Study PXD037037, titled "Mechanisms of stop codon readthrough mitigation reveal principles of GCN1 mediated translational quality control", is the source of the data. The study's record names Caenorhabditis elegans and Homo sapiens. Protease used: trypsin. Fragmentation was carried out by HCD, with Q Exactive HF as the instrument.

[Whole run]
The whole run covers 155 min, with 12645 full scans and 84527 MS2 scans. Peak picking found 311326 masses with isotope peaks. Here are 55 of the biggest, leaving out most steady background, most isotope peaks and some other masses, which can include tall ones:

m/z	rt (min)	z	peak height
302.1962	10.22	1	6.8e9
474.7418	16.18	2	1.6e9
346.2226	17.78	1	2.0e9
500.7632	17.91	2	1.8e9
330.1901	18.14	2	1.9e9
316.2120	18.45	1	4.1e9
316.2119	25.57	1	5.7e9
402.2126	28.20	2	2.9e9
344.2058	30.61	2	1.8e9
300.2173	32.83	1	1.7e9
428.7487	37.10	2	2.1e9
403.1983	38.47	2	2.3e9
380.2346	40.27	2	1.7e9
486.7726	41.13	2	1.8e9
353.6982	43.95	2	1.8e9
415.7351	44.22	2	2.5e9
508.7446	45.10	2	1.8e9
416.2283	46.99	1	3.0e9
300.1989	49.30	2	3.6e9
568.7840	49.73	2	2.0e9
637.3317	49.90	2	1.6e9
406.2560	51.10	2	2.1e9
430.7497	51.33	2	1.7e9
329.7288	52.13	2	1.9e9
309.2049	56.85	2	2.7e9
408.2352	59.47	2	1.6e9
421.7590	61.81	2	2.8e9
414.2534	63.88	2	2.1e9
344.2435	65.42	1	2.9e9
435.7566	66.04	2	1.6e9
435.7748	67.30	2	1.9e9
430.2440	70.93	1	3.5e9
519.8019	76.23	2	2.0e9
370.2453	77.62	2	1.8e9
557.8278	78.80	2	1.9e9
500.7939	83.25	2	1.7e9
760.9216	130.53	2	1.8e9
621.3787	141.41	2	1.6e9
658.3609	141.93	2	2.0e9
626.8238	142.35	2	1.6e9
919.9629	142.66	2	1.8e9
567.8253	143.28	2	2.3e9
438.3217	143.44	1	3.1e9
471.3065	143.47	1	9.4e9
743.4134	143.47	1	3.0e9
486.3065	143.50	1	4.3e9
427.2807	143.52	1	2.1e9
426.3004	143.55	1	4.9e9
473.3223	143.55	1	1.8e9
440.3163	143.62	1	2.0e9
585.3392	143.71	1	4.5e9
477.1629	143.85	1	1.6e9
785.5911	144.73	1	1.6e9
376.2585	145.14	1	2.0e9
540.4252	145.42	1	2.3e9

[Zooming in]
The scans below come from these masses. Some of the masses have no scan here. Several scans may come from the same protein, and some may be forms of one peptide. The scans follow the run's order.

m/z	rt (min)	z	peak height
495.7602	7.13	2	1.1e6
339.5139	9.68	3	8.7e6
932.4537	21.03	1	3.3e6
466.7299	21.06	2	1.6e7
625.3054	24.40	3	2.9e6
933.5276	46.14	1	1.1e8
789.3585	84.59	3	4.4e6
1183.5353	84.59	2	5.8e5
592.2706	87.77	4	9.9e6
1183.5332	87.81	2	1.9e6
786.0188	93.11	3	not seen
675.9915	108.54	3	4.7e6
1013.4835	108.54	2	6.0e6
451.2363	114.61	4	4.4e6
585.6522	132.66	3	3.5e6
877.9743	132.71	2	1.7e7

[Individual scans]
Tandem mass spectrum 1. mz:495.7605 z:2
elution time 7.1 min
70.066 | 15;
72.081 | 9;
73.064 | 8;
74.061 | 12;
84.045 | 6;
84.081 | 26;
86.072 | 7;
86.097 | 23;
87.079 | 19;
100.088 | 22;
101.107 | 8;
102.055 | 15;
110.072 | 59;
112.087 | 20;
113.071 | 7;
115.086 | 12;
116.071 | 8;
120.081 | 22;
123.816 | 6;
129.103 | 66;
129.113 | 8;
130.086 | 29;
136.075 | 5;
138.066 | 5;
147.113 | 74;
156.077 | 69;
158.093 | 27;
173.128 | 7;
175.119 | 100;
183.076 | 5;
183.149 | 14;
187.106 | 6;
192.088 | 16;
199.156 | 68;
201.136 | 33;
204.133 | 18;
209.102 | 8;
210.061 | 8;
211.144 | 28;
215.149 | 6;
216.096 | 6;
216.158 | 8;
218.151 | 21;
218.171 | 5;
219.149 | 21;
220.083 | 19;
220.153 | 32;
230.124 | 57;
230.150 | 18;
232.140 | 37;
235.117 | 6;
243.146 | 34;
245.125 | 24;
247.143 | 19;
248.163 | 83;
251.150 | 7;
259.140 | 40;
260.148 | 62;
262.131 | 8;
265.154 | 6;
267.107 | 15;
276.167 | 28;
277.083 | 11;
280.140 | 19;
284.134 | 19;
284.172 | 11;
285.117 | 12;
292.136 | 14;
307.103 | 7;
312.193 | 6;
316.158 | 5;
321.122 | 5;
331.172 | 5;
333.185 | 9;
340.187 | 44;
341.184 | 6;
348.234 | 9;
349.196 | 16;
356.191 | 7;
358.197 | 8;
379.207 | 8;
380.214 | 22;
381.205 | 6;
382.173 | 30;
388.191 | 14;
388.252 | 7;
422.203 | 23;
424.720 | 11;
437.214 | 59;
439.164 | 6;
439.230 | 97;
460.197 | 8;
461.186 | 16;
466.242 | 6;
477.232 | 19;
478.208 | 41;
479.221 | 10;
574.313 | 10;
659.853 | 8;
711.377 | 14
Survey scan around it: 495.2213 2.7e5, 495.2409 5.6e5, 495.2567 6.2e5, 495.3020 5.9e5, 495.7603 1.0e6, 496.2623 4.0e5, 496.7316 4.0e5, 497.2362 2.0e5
Proposed sequence: AAHHADGLAK
ID confidence: fairly high, 90%
From: Small ribosomal subunit protein eS12 (rps-12, P49196)
Ion assignments:
mz,ion
84.081,immonium K-NH3
86.097,immonium L/I
101.107,immonium K
110.072,immonium H
115.086,a2+
129.103,y1-H2O+
130.086,y1-NH3+
147.113,y1+
218.151,y2+
262.131,b3-H2O+
280.140,b3+
356.191,y7++
388.252,y4+
424.720,y8++
574.313,y6+
711.377,y7+

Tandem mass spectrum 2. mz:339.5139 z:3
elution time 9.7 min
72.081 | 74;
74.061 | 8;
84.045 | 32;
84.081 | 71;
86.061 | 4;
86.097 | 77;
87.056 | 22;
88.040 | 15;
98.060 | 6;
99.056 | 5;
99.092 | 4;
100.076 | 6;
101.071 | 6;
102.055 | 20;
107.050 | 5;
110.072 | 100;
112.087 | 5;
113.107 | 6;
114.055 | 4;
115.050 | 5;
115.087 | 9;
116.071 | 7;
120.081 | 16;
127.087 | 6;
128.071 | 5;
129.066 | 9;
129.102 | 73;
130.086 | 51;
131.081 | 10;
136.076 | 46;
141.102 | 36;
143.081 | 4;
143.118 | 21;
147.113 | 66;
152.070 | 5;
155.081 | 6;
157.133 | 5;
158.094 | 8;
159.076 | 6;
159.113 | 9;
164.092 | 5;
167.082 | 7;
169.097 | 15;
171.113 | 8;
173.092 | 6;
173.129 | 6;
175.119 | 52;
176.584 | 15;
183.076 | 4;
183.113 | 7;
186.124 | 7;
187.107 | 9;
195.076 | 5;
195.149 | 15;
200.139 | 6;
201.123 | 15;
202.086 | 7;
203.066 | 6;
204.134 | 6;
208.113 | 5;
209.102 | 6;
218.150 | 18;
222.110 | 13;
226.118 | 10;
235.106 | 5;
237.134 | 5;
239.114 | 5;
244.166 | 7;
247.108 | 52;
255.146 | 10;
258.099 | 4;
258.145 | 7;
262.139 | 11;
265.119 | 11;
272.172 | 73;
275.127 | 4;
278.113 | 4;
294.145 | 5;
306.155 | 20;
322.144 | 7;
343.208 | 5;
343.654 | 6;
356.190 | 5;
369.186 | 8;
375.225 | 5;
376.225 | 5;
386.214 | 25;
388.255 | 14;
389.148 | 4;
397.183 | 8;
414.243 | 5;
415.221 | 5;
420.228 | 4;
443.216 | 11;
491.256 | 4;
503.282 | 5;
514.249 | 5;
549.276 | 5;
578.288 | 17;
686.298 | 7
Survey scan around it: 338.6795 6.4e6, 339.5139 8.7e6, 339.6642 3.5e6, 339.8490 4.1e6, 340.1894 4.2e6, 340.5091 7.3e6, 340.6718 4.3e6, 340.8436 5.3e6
Against scan 1, the neutral mass is about 26.01 Da heavier. Recurring here: scan 1's y1+, y2+, y4+ and y7++. Moved by the same mass: that scan's b3+ to 306.155.
Proposed sequence: (+26.02)-AAHHADGLAK
ID confidence: fairly high, 85%
Next best: anything else [very low, 15%]
From: Small ribosomal subunit protein eS12 (rps-12, P49196)
Ion assignments:
mz,ion
74.061,y1++
84.081,immonium K-NH3
86.097,immonium L/I
88.040,immonium D
98.060,b1+
110.072,immonium H
129.102,y1-H2O+
130.086,y1-NH3+
141.102,a2+
147.113,y1+
169.097,b2+
200.139,y2-H2O+
201.123,y2-NH3+
218.150,y2+
222.110,b4++
306.155,b3+
343.654,b7++
356.190,y7++
388.255,y4+
415.221,a4+
443.216,b4+
503.282,y5+
514.249,b5+
686.298,b7+

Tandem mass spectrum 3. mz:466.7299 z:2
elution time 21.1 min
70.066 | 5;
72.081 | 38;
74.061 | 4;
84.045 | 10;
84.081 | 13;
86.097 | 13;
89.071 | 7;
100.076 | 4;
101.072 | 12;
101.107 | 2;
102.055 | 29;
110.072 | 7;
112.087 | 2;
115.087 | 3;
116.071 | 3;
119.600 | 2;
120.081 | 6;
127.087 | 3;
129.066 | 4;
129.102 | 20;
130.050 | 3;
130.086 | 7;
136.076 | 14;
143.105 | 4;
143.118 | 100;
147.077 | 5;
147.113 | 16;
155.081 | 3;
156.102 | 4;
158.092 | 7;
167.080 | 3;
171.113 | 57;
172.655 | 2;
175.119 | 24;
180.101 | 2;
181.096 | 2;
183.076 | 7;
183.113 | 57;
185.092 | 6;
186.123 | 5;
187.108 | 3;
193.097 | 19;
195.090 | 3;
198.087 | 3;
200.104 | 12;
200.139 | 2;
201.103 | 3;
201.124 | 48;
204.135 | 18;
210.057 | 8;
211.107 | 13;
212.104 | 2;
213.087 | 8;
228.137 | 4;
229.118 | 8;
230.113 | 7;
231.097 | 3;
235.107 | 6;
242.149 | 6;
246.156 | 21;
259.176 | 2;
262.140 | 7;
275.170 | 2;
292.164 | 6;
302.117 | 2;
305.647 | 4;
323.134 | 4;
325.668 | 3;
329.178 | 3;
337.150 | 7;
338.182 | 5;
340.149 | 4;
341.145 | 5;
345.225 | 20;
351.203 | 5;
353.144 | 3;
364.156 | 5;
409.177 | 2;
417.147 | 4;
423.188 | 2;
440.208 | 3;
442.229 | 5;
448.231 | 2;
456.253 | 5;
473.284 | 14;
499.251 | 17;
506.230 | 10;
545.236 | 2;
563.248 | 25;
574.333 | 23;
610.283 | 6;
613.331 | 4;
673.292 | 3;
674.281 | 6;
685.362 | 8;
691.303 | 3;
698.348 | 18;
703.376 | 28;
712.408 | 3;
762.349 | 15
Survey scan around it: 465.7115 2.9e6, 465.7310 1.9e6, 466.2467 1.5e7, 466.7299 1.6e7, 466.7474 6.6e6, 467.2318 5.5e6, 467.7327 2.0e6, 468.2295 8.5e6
Proposed sequence: AVAQGPM(+15.99)DK
ID confidence: fairly high, 95%
Next best: AVAQGP(+15.99)MDK [very low, 5%]
The site of the modification is ambiguous.
From: Small ribosomal subunit protein eS12 (rps-12, P49196)
Ion assignments, assuming the first:
mz,ion
70.066,immonium P
72.081,immonium V
84.045,immonium Q-NH3
84.081,immonium K-NH3
101.072,immonium Q
101.107,immonium K
129.102,y1-H2O+
130.086,y1-NH3+
143.118,a2+
147.113,y1+
171.113,b2+
242.149,b3+
262.140,y2+
302.117,int. GPM(+15.99)
337.150,y6-H2O++
409.177,y3+
417.147,int. GPM(+15.99)D
442.229,y4-CH4SO+
499.251,y5-CH4SO+
506.230,y4+
545.236,y5-H2O+
563.248,y5+
673.292,y6-H2O+
674.281,y6-NH3+
691.303,y6+
698.348,y7-CH4SO+
762.349,y7+

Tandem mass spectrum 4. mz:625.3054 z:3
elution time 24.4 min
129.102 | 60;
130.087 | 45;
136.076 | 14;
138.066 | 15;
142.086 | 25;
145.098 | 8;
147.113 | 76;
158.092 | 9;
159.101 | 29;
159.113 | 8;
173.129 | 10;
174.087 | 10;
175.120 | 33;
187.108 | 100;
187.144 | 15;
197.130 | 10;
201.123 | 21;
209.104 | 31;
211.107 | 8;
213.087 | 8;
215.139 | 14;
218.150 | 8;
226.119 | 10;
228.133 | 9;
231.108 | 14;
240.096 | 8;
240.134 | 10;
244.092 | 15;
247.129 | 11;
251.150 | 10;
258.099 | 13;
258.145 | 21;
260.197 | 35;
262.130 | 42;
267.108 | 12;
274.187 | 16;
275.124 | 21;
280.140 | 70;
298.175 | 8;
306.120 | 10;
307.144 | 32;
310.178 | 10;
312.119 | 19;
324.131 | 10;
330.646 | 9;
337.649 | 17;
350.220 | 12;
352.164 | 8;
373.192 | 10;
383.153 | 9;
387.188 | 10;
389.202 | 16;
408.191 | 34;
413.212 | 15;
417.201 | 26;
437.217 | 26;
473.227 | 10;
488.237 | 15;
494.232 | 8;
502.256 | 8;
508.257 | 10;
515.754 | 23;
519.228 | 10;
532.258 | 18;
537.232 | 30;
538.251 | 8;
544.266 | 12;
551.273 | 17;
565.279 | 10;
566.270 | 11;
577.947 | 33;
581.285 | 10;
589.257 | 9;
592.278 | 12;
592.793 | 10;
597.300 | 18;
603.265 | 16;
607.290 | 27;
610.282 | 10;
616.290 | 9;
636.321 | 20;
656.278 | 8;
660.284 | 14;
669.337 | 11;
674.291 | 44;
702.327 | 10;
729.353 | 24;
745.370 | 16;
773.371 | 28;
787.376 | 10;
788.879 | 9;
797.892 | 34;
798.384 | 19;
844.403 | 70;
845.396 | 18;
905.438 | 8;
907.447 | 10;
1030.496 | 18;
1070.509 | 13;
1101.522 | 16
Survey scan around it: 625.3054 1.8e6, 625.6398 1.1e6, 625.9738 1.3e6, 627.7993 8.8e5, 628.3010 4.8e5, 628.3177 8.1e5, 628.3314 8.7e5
Relative to scan 1, the neutral mass is about 883.39 Da heavier. Shared peaks include scan 1's b3+ and y1+. Moved by the same mass, divided by the ion's charge: that scan's y2+ to 1101.522 (y9+ here), y7++ to 797.892 (y14++ here).
Proposed sequence: AAHHADGLAK(+58.01)GLHETC(+57.02)K
ID confidence: medium, 75%
Next best: anything else [very low, 25%]
From: Small ribosomal subunit protein eS12 (rps-12, P49196), if the peptide is right
Ion assignments:
mz,ion
129.102,y1-H2O+
130.087,y1-NH3+
147.113,y1+
209.104,b4++
244.092,int. ADG
247.129,int. HH-CO
251.150,int. LH
258.145,int. AK(+58.01)
262.130,b3-H2O+
267.108,int. HE
275.124,int. HH
280.140,b3+
307.144,y2+
324.131,int. HAD
330.646,b7++
337.649,y5++
387.188,b8++
389.202,a4+
408.191,y3+
417.201,b4+
437.217,int. GLHE
488.237,b5+
515.754,b10++
519.228,y4-H2O+
532.258,y14+++
537.232,y4+
544.266,b11++
551.273,y9++
577.947,y15+++
603.265,b6+
636.321,y11++
656.278,y5-H2O+
660.284,b7+
669.337,b13++
674.291,y5+
729.353,y13++
745.370,a8+
773.371,b8+
787.376,y6+
788.879,y14-H2O++
797.892,y14++
844.403,b9+
1030.496,b10+
1070.509,b11-NH3+
1101.522,y9+

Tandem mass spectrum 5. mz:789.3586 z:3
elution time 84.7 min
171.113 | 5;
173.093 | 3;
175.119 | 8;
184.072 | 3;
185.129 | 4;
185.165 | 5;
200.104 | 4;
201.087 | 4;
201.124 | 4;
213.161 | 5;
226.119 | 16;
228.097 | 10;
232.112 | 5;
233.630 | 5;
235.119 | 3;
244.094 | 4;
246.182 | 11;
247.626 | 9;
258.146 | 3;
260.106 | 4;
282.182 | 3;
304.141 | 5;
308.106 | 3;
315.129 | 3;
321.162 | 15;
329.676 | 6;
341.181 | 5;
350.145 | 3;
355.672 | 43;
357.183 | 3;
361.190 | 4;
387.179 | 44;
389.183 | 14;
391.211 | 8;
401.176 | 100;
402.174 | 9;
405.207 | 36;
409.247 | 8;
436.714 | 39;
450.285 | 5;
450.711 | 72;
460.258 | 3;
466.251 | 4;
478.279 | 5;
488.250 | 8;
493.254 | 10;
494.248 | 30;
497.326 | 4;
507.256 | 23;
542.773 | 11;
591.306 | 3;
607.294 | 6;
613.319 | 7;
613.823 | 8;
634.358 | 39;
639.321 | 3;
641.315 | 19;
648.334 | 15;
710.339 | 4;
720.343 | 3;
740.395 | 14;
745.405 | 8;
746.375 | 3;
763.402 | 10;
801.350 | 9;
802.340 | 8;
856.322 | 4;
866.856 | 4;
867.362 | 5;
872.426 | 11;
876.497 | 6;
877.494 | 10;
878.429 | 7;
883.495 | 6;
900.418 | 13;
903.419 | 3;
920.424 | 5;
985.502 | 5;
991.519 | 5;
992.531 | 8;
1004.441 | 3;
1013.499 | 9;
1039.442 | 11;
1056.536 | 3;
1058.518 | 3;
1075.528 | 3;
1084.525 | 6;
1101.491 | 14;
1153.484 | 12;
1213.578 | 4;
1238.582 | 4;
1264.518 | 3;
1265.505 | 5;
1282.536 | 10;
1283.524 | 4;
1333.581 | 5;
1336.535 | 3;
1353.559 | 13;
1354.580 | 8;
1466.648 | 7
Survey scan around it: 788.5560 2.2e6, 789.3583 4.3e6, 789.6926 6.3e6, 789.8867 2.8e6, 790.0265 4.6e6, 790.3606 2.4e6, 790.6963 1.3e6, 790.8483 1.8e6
Proposed sequence: REAHFC(+57.02)VLAEN(+0.98)C(+57.02)DEPQYVK
ID confidence: fairly high, 95%
From: Small ribosomal subunit protein eS12 (rps-12, P49196)
Ion assignments:
mz,ion
173.093,int. EA-CO
185.129,int. LA
185.165,int. VL-CO
201.087,int. EA
213.161,int. VL
226.119,int. PQ
232.112,int. C(+57.02)V-CO
246.182,y2+
247.626,b4++
260.106,int. C(+57.02)V
308.106,int. FC(+57.02)
321.162,b5++
389.183,int. PQY
401.176,b6++
409.247,y3+
450.711,b7++
466.251,a4+
488.250,int. PQYV
494.248,b4+
507.256,b8++
542.773,b9++
607.294,b10++
613.319,a5+
634.358,y5+
641.315,b5+
746.375,y6-NH3+
763.402,y6+
801.350,b6+
802.340,b13++
866.856,b14++
867.362,b14++ isotope
872.426,a7+
878.429,y7+
900.418,b7+
985.502,a8+
1013.499,b8+
1056.536,a9+
1084.525,b9+
1153.484,y9+
1213.578,b10+
1264.518,y10-H2O+
1265.505,y10-NH3+
1282.536,y10+
1336.535,y11-NH3+
1353.559,y11+
1466.648,y12+

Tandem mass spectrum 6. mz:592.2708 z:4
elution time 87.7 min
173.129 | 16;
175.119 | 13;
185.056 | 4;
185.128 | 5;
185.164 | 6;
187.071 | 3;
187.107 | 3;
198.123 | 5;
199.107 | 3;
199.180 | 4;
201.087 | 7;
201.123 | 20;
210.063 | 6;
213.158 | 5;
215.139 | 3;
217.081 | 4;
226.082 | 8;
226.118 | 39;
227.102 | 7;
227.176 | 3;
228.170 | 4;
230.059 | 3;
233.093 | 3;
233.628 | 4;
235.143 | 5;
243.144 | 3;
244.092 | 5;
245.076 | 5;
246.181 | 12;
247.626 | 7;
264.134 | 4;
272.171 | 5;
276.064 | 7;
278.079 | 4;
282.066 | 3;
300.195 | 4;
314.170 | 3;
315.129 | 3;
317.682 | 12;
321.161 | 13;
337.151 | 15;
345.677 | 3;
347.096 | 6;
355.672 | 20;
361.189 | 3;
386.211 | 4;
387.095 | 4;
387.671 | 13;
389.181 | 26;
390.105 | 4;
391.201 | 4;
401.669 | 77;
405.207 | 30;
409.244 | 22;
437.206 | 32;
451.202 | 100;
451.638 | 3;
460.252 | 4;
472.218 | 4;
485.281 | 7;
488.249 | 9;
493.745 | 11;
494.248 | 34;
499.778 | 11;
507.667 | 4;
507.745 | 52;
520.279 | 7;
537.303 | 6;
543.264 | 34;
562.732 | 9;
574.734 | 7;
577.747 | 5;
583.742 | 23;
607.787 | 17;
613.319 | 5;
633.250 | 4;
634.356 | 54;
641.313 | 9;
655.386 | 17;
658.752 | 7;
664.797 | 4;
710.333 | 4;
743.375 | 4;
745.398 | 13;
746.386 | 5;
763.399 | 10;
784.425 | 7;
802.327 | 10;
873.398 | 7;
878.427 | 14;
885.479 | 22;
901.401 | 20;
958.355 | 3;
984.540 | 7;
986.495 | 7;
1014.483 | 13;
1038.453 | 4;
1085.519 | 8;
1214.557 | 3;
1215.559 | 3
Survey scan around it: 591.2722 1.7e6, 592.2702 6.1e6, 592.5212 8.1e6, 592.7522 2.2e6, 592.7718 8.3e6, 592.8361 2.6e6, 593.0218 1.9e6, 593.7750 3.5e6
Proposed sequence: no peptide assigned

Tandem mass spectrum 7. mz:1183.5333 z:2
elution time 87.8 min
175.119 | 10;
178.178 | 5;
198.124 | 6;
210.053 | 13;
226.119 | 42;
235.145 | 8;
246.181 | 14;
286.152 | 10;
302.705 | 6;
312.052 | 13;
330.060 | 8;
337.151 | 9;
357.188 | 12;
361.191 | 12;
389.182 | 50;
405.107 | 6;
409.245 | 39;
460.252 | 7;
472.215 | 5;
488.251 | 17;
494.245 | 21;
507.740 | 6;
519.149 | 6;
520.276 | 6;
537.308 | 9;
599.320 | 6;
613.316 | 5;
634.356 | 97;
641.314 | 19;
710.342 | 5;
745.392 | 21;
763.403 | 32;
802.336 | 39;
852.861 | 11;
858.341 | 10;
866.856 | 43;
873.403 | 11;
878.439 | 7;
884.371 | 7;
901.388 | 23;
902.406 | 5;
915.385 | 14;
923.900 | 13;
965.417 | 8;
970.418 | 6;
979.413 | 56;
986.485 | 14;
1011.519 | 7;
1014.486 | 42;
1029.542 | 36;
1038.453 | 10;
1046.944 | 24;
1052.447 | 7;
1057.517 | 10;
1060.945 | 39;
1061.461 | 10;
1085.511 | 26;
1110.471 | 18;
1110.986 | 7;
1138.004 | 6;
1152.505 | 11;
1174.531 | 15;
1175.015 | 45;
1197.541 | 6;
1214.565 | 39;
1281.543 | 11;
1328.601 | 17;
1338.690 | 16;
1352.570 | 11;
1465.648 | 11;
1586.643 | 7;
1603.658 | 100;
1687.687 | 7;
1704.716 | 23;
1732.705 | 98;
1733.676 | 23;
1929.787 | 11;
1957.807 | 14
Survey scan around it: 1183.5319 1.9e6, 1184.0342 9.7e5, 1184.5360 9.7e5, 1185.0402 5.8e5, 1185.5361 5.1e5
Proposed sequence: not identified

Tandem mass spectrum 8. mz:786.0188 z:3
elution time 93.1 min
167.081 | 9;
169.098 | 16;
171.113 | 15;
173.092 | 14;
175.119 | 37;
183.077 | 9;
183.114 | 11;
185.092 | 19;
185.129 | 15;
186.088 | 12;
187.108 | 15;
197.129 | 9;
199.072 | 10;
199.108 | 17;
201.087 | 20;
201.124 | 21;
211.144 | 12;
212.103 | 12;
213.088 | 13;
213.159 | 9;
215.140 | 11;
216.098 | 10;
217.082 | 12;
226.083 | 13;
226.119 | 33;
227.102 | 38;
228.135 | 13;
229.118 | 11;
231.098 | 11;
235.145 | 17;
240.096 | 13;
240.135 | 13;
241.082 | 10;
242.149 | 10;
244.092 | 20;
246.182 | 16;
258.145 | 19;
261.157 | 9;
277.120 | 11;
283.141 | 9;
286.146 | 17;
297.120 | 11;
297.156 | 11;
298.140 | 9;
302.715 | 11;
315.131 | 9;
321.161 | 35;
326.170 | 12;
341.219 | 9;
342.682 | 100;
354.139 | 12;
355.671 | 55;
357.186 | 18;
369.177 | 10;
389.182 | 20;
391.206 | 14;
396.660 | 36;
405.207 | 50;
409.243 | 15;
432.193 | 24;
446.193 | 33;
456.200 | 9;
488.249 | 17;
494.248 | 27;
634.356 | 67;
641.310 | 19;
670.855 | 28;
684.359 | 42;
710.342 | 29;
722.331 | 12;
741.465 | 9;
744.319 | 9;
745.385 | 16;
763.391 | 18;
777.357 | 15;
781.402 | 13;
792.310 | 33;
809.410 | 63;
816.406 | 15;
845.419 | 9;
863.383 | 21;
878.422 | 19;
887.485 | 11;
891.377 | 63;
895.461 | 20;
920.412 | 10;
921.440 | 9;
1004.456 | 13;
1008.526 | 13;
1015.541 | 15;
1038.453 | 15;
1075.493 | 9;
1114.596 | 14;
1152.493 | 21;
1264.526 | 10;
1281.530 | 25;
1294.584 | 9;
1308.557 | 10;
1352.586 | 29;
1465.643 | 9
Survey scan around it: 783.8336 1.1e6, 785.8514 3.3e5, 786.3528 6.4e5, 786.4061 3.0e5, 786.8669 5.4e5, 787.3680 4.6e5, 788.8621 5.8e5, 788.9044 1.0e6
Compared with scan 5, this peptide measures about 10.02 Da lighter. Shared peaks include that scan's b4+, b5+, b5++, y2+, y3+, y5+, y6+ and y7+.
Proposed sequence: REAHFC(+47.98)VLAENC(+57.02)DEPQYVK
ID confidence: fairly high, 90%
From: Small ribosomal subunit protein eS12 (rps-12, P49196)
Ion assignments:
mz,ion
246.182,y2+
286.146,b2+
297.120,int. AEN-H2O
315.131,int. AEN
321.161,b5++
357.186,b3+
389.182,int. PQY
396.660,b6++
409.243,y3+
446.193,b7++
488.249,int. PQYV
494.248,b4+
634.356,y5+
641.310,b5+
745.385,y6-H2O+
763.391,y6+
792.310,b6+
863.383,a7+
878.422,y7+
891.377,b7+
1004.456,b8+
1038.453,y8+
1075.493,b9+
1152.493,y9+
1264.526,y10-NH3+
1281.530,y10+
1352.586,y11+
1465.643,y12+

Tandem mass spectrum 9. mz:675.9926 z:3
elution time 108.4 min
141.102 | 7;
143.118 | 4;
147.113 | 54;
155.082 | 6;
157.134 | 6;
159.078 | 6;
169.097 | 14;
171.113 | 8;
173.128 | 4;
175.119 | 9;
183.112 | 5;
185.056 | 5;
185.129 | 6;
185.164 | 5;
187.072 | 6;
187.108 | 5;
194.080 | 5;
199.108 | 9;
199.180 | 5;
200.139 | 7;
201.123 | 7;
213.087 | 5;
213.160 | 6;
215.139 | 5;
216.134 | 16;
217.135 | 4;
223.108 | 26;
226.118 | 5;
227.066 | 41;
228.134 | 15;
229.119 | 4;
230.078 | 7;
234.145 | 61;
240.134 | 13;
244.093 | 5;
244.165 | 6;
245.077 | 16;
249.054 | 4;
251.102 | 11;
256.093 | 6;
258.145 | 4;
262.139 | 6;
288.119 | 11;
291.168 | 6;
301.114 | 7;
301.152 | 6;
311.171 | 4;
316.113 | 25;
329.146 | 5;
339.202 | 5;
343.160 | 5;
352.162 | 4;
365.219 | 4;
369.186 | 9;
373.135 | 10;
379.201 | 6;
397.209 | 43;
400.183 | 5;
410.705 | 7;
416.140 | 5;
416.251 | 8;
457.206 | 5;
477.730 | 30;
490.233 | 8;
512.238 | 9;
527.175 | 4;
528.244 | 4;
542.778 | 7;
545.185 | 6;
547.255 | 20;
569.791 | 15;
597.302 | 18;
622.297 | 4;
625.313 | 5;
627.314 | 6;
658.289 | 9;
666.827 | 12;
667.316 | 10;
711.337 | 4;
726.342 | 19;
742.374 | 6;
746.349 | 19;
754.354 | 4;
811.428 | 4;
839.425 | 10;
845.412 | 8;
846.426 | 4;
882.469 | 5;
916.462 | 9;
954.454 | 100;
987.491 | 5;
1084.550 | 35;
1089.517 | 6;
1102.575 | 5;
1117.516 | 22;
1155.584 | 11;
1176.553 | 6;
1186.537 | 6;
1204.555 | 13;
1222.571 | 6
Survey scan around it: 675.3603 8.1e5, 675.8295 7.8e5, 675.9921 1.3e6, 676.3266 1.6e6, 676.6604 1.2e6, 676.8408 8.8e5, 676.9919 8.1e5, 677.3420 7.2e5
Proposed sequence: (+42.01)-SDAGGDVQVAPAAVAQGPMDK
ID confidence: high, 99%
From: Small ribosomal subunit protein eS12 (rps-12, P49196)
Ion assignments:
mz,ion
147.113,y1+
227.066,b2-H2O+
230.078,int. GGD
240.134,int. APA
244.093,int. DAG
245.077,b2+
262.139,y2+
288.119,a3+
301.114,int. DAGG
311.171,int. APAA
316.113,b3+
329.146,int. GGDV
339.202,int. VAPA
343.160,int. DVQ
373.135,b4+
400.183,int. GDVQ
490.233,y4+
527.175,b6-H2O+
542.778,y11++
545.185,b6+
547.255,y5+
658.289,y6-NH3+
746.349,y7+
845.412,y8+
916.462,y9+
987.491,y10+
1084.550,y11+
1155.584,y12+

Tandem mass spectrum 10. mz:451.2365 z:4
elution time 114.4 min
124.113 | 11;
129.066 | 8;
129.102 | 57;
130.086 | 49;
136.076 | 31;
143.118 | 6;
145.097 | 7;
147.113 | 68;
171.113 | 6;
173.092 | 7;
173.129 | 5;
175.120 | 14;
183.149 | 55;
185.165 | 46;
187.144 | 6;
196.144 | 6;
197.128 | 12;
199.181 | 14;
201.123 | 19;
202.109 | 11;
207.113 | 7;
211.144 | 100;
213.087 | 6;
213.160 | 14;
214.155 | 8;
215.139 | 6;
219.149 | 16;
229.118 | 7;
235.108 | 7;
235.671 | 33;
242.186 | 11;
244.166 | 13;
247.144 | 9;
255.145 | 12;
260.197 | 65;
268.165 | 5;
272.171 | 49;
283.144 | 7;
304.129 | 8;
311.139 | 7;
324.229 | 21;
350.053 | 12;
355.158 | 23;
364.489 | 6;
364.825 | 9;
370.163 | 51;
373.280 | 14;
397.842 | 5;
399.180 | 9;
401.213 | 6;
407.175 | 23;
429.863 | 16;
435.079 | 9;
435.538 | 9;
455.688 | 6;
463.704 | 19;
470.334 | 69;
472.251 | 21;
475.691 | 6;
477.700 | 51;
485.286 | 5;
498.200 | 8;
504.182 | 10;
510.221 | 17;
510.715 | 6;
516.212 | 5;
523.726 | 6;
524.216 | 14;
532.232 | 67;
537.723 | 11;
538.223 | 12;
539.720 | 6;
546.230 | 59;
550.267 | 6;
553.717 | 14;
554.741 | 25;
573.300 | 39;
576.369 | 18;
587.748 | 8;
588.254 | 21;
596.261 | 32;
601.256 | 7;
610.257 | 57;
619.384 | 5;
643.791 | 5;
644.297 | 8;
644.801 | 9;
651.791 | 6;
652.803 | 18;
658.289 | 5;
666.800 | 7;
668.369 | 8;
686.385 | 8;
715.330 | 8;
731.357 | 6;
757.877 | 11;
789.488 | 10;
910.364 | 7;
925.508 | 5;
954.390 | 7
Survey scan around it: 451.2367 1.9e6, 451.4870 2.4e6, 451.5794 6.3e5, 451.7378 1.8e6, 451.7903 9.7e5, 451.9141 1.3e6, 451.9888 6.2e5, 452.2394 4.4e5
Proposed sequence: LVETLC(+57.02)AEHQIPLIK plus a calcium ion in place of two protons (+37.947 Da), site not determined
ID confidence: fairly high, 90%
From: Small ribosomal subunit protein eS12 (rps-12, P49196)
Ion assignments:
mz,ion
129.102,y1-H2O+
130.086,y1-NH3+
147.113,y1+
185.165,a2+
187.144,y3++
213.160,b2+
235.671,y4++
242.186,y2-H2O+
260.197,y2+
324.229,int. IPL
373.280,y3+
470.334,y4+
546.230,b9++
601.256,b10-H2O++
610.257,b10++
658.289,b11-NH3++
666.800,b11++
715.330,b12++
954.390,b8+

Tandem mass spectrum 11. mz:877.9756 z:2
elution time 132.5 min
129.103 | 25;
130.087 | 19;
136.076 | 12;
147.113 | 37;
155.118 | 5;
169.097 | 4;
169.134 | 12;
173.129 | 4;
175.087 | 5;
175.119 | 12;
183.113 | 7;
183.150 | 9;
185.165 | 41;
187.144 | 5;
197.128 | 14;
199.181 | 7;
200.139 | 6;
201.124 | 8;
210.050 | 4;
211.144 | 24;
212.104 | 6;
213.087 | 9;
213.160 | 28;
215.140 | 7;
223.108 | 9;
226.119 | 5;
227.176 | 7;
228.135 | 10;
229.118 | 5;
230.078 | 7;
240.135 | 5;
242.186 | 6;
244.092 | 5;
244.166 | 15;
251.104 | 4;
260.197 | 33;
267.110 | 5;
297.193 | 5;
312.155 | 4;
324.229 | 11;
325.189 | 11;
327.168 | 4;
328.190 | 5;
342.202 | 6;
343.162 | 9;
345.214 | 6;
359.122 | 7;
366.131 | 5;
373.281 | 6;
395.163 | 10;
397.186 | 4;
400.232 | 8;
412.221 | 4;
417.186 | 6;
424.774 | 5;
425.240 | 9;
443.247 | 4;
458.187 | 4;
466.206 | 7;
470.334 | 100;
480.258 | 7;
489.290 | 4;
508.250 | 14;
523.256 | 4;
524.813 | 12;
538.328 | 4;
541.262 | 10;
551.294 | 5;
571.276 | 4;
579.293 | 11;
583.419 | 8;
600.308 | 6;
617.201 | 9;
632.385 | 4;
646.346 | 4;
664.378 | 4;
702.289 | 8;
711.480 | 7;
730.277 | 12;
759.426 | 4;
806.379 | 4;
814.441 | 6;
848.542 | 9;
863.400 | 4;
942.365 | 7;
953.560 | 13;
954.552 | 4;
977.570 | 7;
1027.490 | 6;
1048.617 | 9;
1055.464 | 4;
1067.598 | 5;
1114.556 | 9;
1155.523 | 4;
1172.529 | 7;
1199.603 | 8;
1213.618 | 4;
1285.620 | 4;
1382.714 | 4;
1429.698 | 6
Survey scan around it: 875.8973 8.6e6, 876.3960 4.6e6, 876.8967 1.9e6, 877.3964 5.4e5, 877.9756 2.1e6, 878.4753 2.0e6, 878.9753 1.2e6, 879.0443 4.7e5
Compared with scan 10, the neutral mass is about 46.98 Da lighter. The peaks in common include that scan's b2+, y1+, y2+, y3+ and y4+.
Proposed sequence: LVETLC(+47.98)AEHQIPLIK
ID confidence: fairly high, 90%
From: Small ribosomal subunit protein eS12 (rps-12, P49196)
Ion assignments:
mz,ion
129.103,y1-H2O+
130.087,y1-NH3+
147.113,y1+
185.165,a2+
213.160,b2+
242.186,y2-H2O+
260.197,y2+
324.229,int. IPL
342.202,b3+
366.131,int. TLC(+47.98)
373.281,y3+
424.774,y7++
425.240,b4-H2O+
443.247,b4+
466.206,int. AEHQ
470.334,y4+
489.290,y8++
508.250,int. EHQI
524.813,y9++
538.328,b5-H2O+
583.419,y5+
600.308,y10++
711.480,y6+
848.542,y7+
977.570,y8+
1048.617,y9+
1172.529,b10+
1199.603,y10+
1285.620,b11+

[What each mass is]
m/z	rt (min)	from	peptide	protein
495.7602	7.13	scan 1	AAHHADGLAK	rps-12
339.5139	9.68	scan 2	(+26.02)-AAHHADGLAK	rps-12
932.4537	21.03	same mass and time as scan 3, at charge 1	AVAQGPM(+15.99)DK (site uncertain)	rps-12
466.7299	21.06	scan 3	AVAQGPM(+15.99)DK (site uncertain)	rps-12
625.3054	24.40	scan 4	AAHHADGLAK(+58.01)GLHETC(+57.02)K (uncertain)	rps-12, if the peptide is right
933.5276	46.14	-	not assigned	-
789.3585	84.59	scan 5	REAHFC(+57.02)VLAEN(+0.98)C(+57.02)DEPQYVK	rps-12
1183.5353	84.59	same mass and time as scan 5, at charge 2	REAHFC(+57.02)VLAEN(+0.98)C(+57.02)DEPQYVK	rps-12
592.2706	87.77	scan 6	not assigned	-
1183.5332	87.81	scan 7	not assigned	-
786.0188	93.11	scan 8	REAHFC(+47.98)VLAENC(+57.02)DEPQYVK	rps-12
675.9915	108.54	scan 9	(+42.01)-SDAGGDVQVAPAAVAQGPMDK	rps-12
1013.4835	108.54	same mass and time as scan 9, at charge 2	(+42.01)-SDAGGDVQVAPAAVAQGPMDK	rps-12
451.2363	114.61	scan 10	LVETLC(+57.02)AEHQIPLIK with a calcium ion in place of two protons (+37.947 Da) (unlocalised)	rps-12
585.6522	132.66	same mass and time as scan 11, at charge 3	LVETLC(+47.98)AEHQIPLIK	rps-12
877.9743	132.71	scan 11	LVETLC(+47.98)AEHQIPLIK	rps-12

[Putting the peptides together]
- Scans 1, 2, 3, 5, 8, 9, 10 and 11: 5 peptides of Small ribosomal subunit protein eS12 (rps-12, P49196). These scans cover residues 2-22, 32-41 and 53-86 of its 140 residues. Scan 4 may belong here too.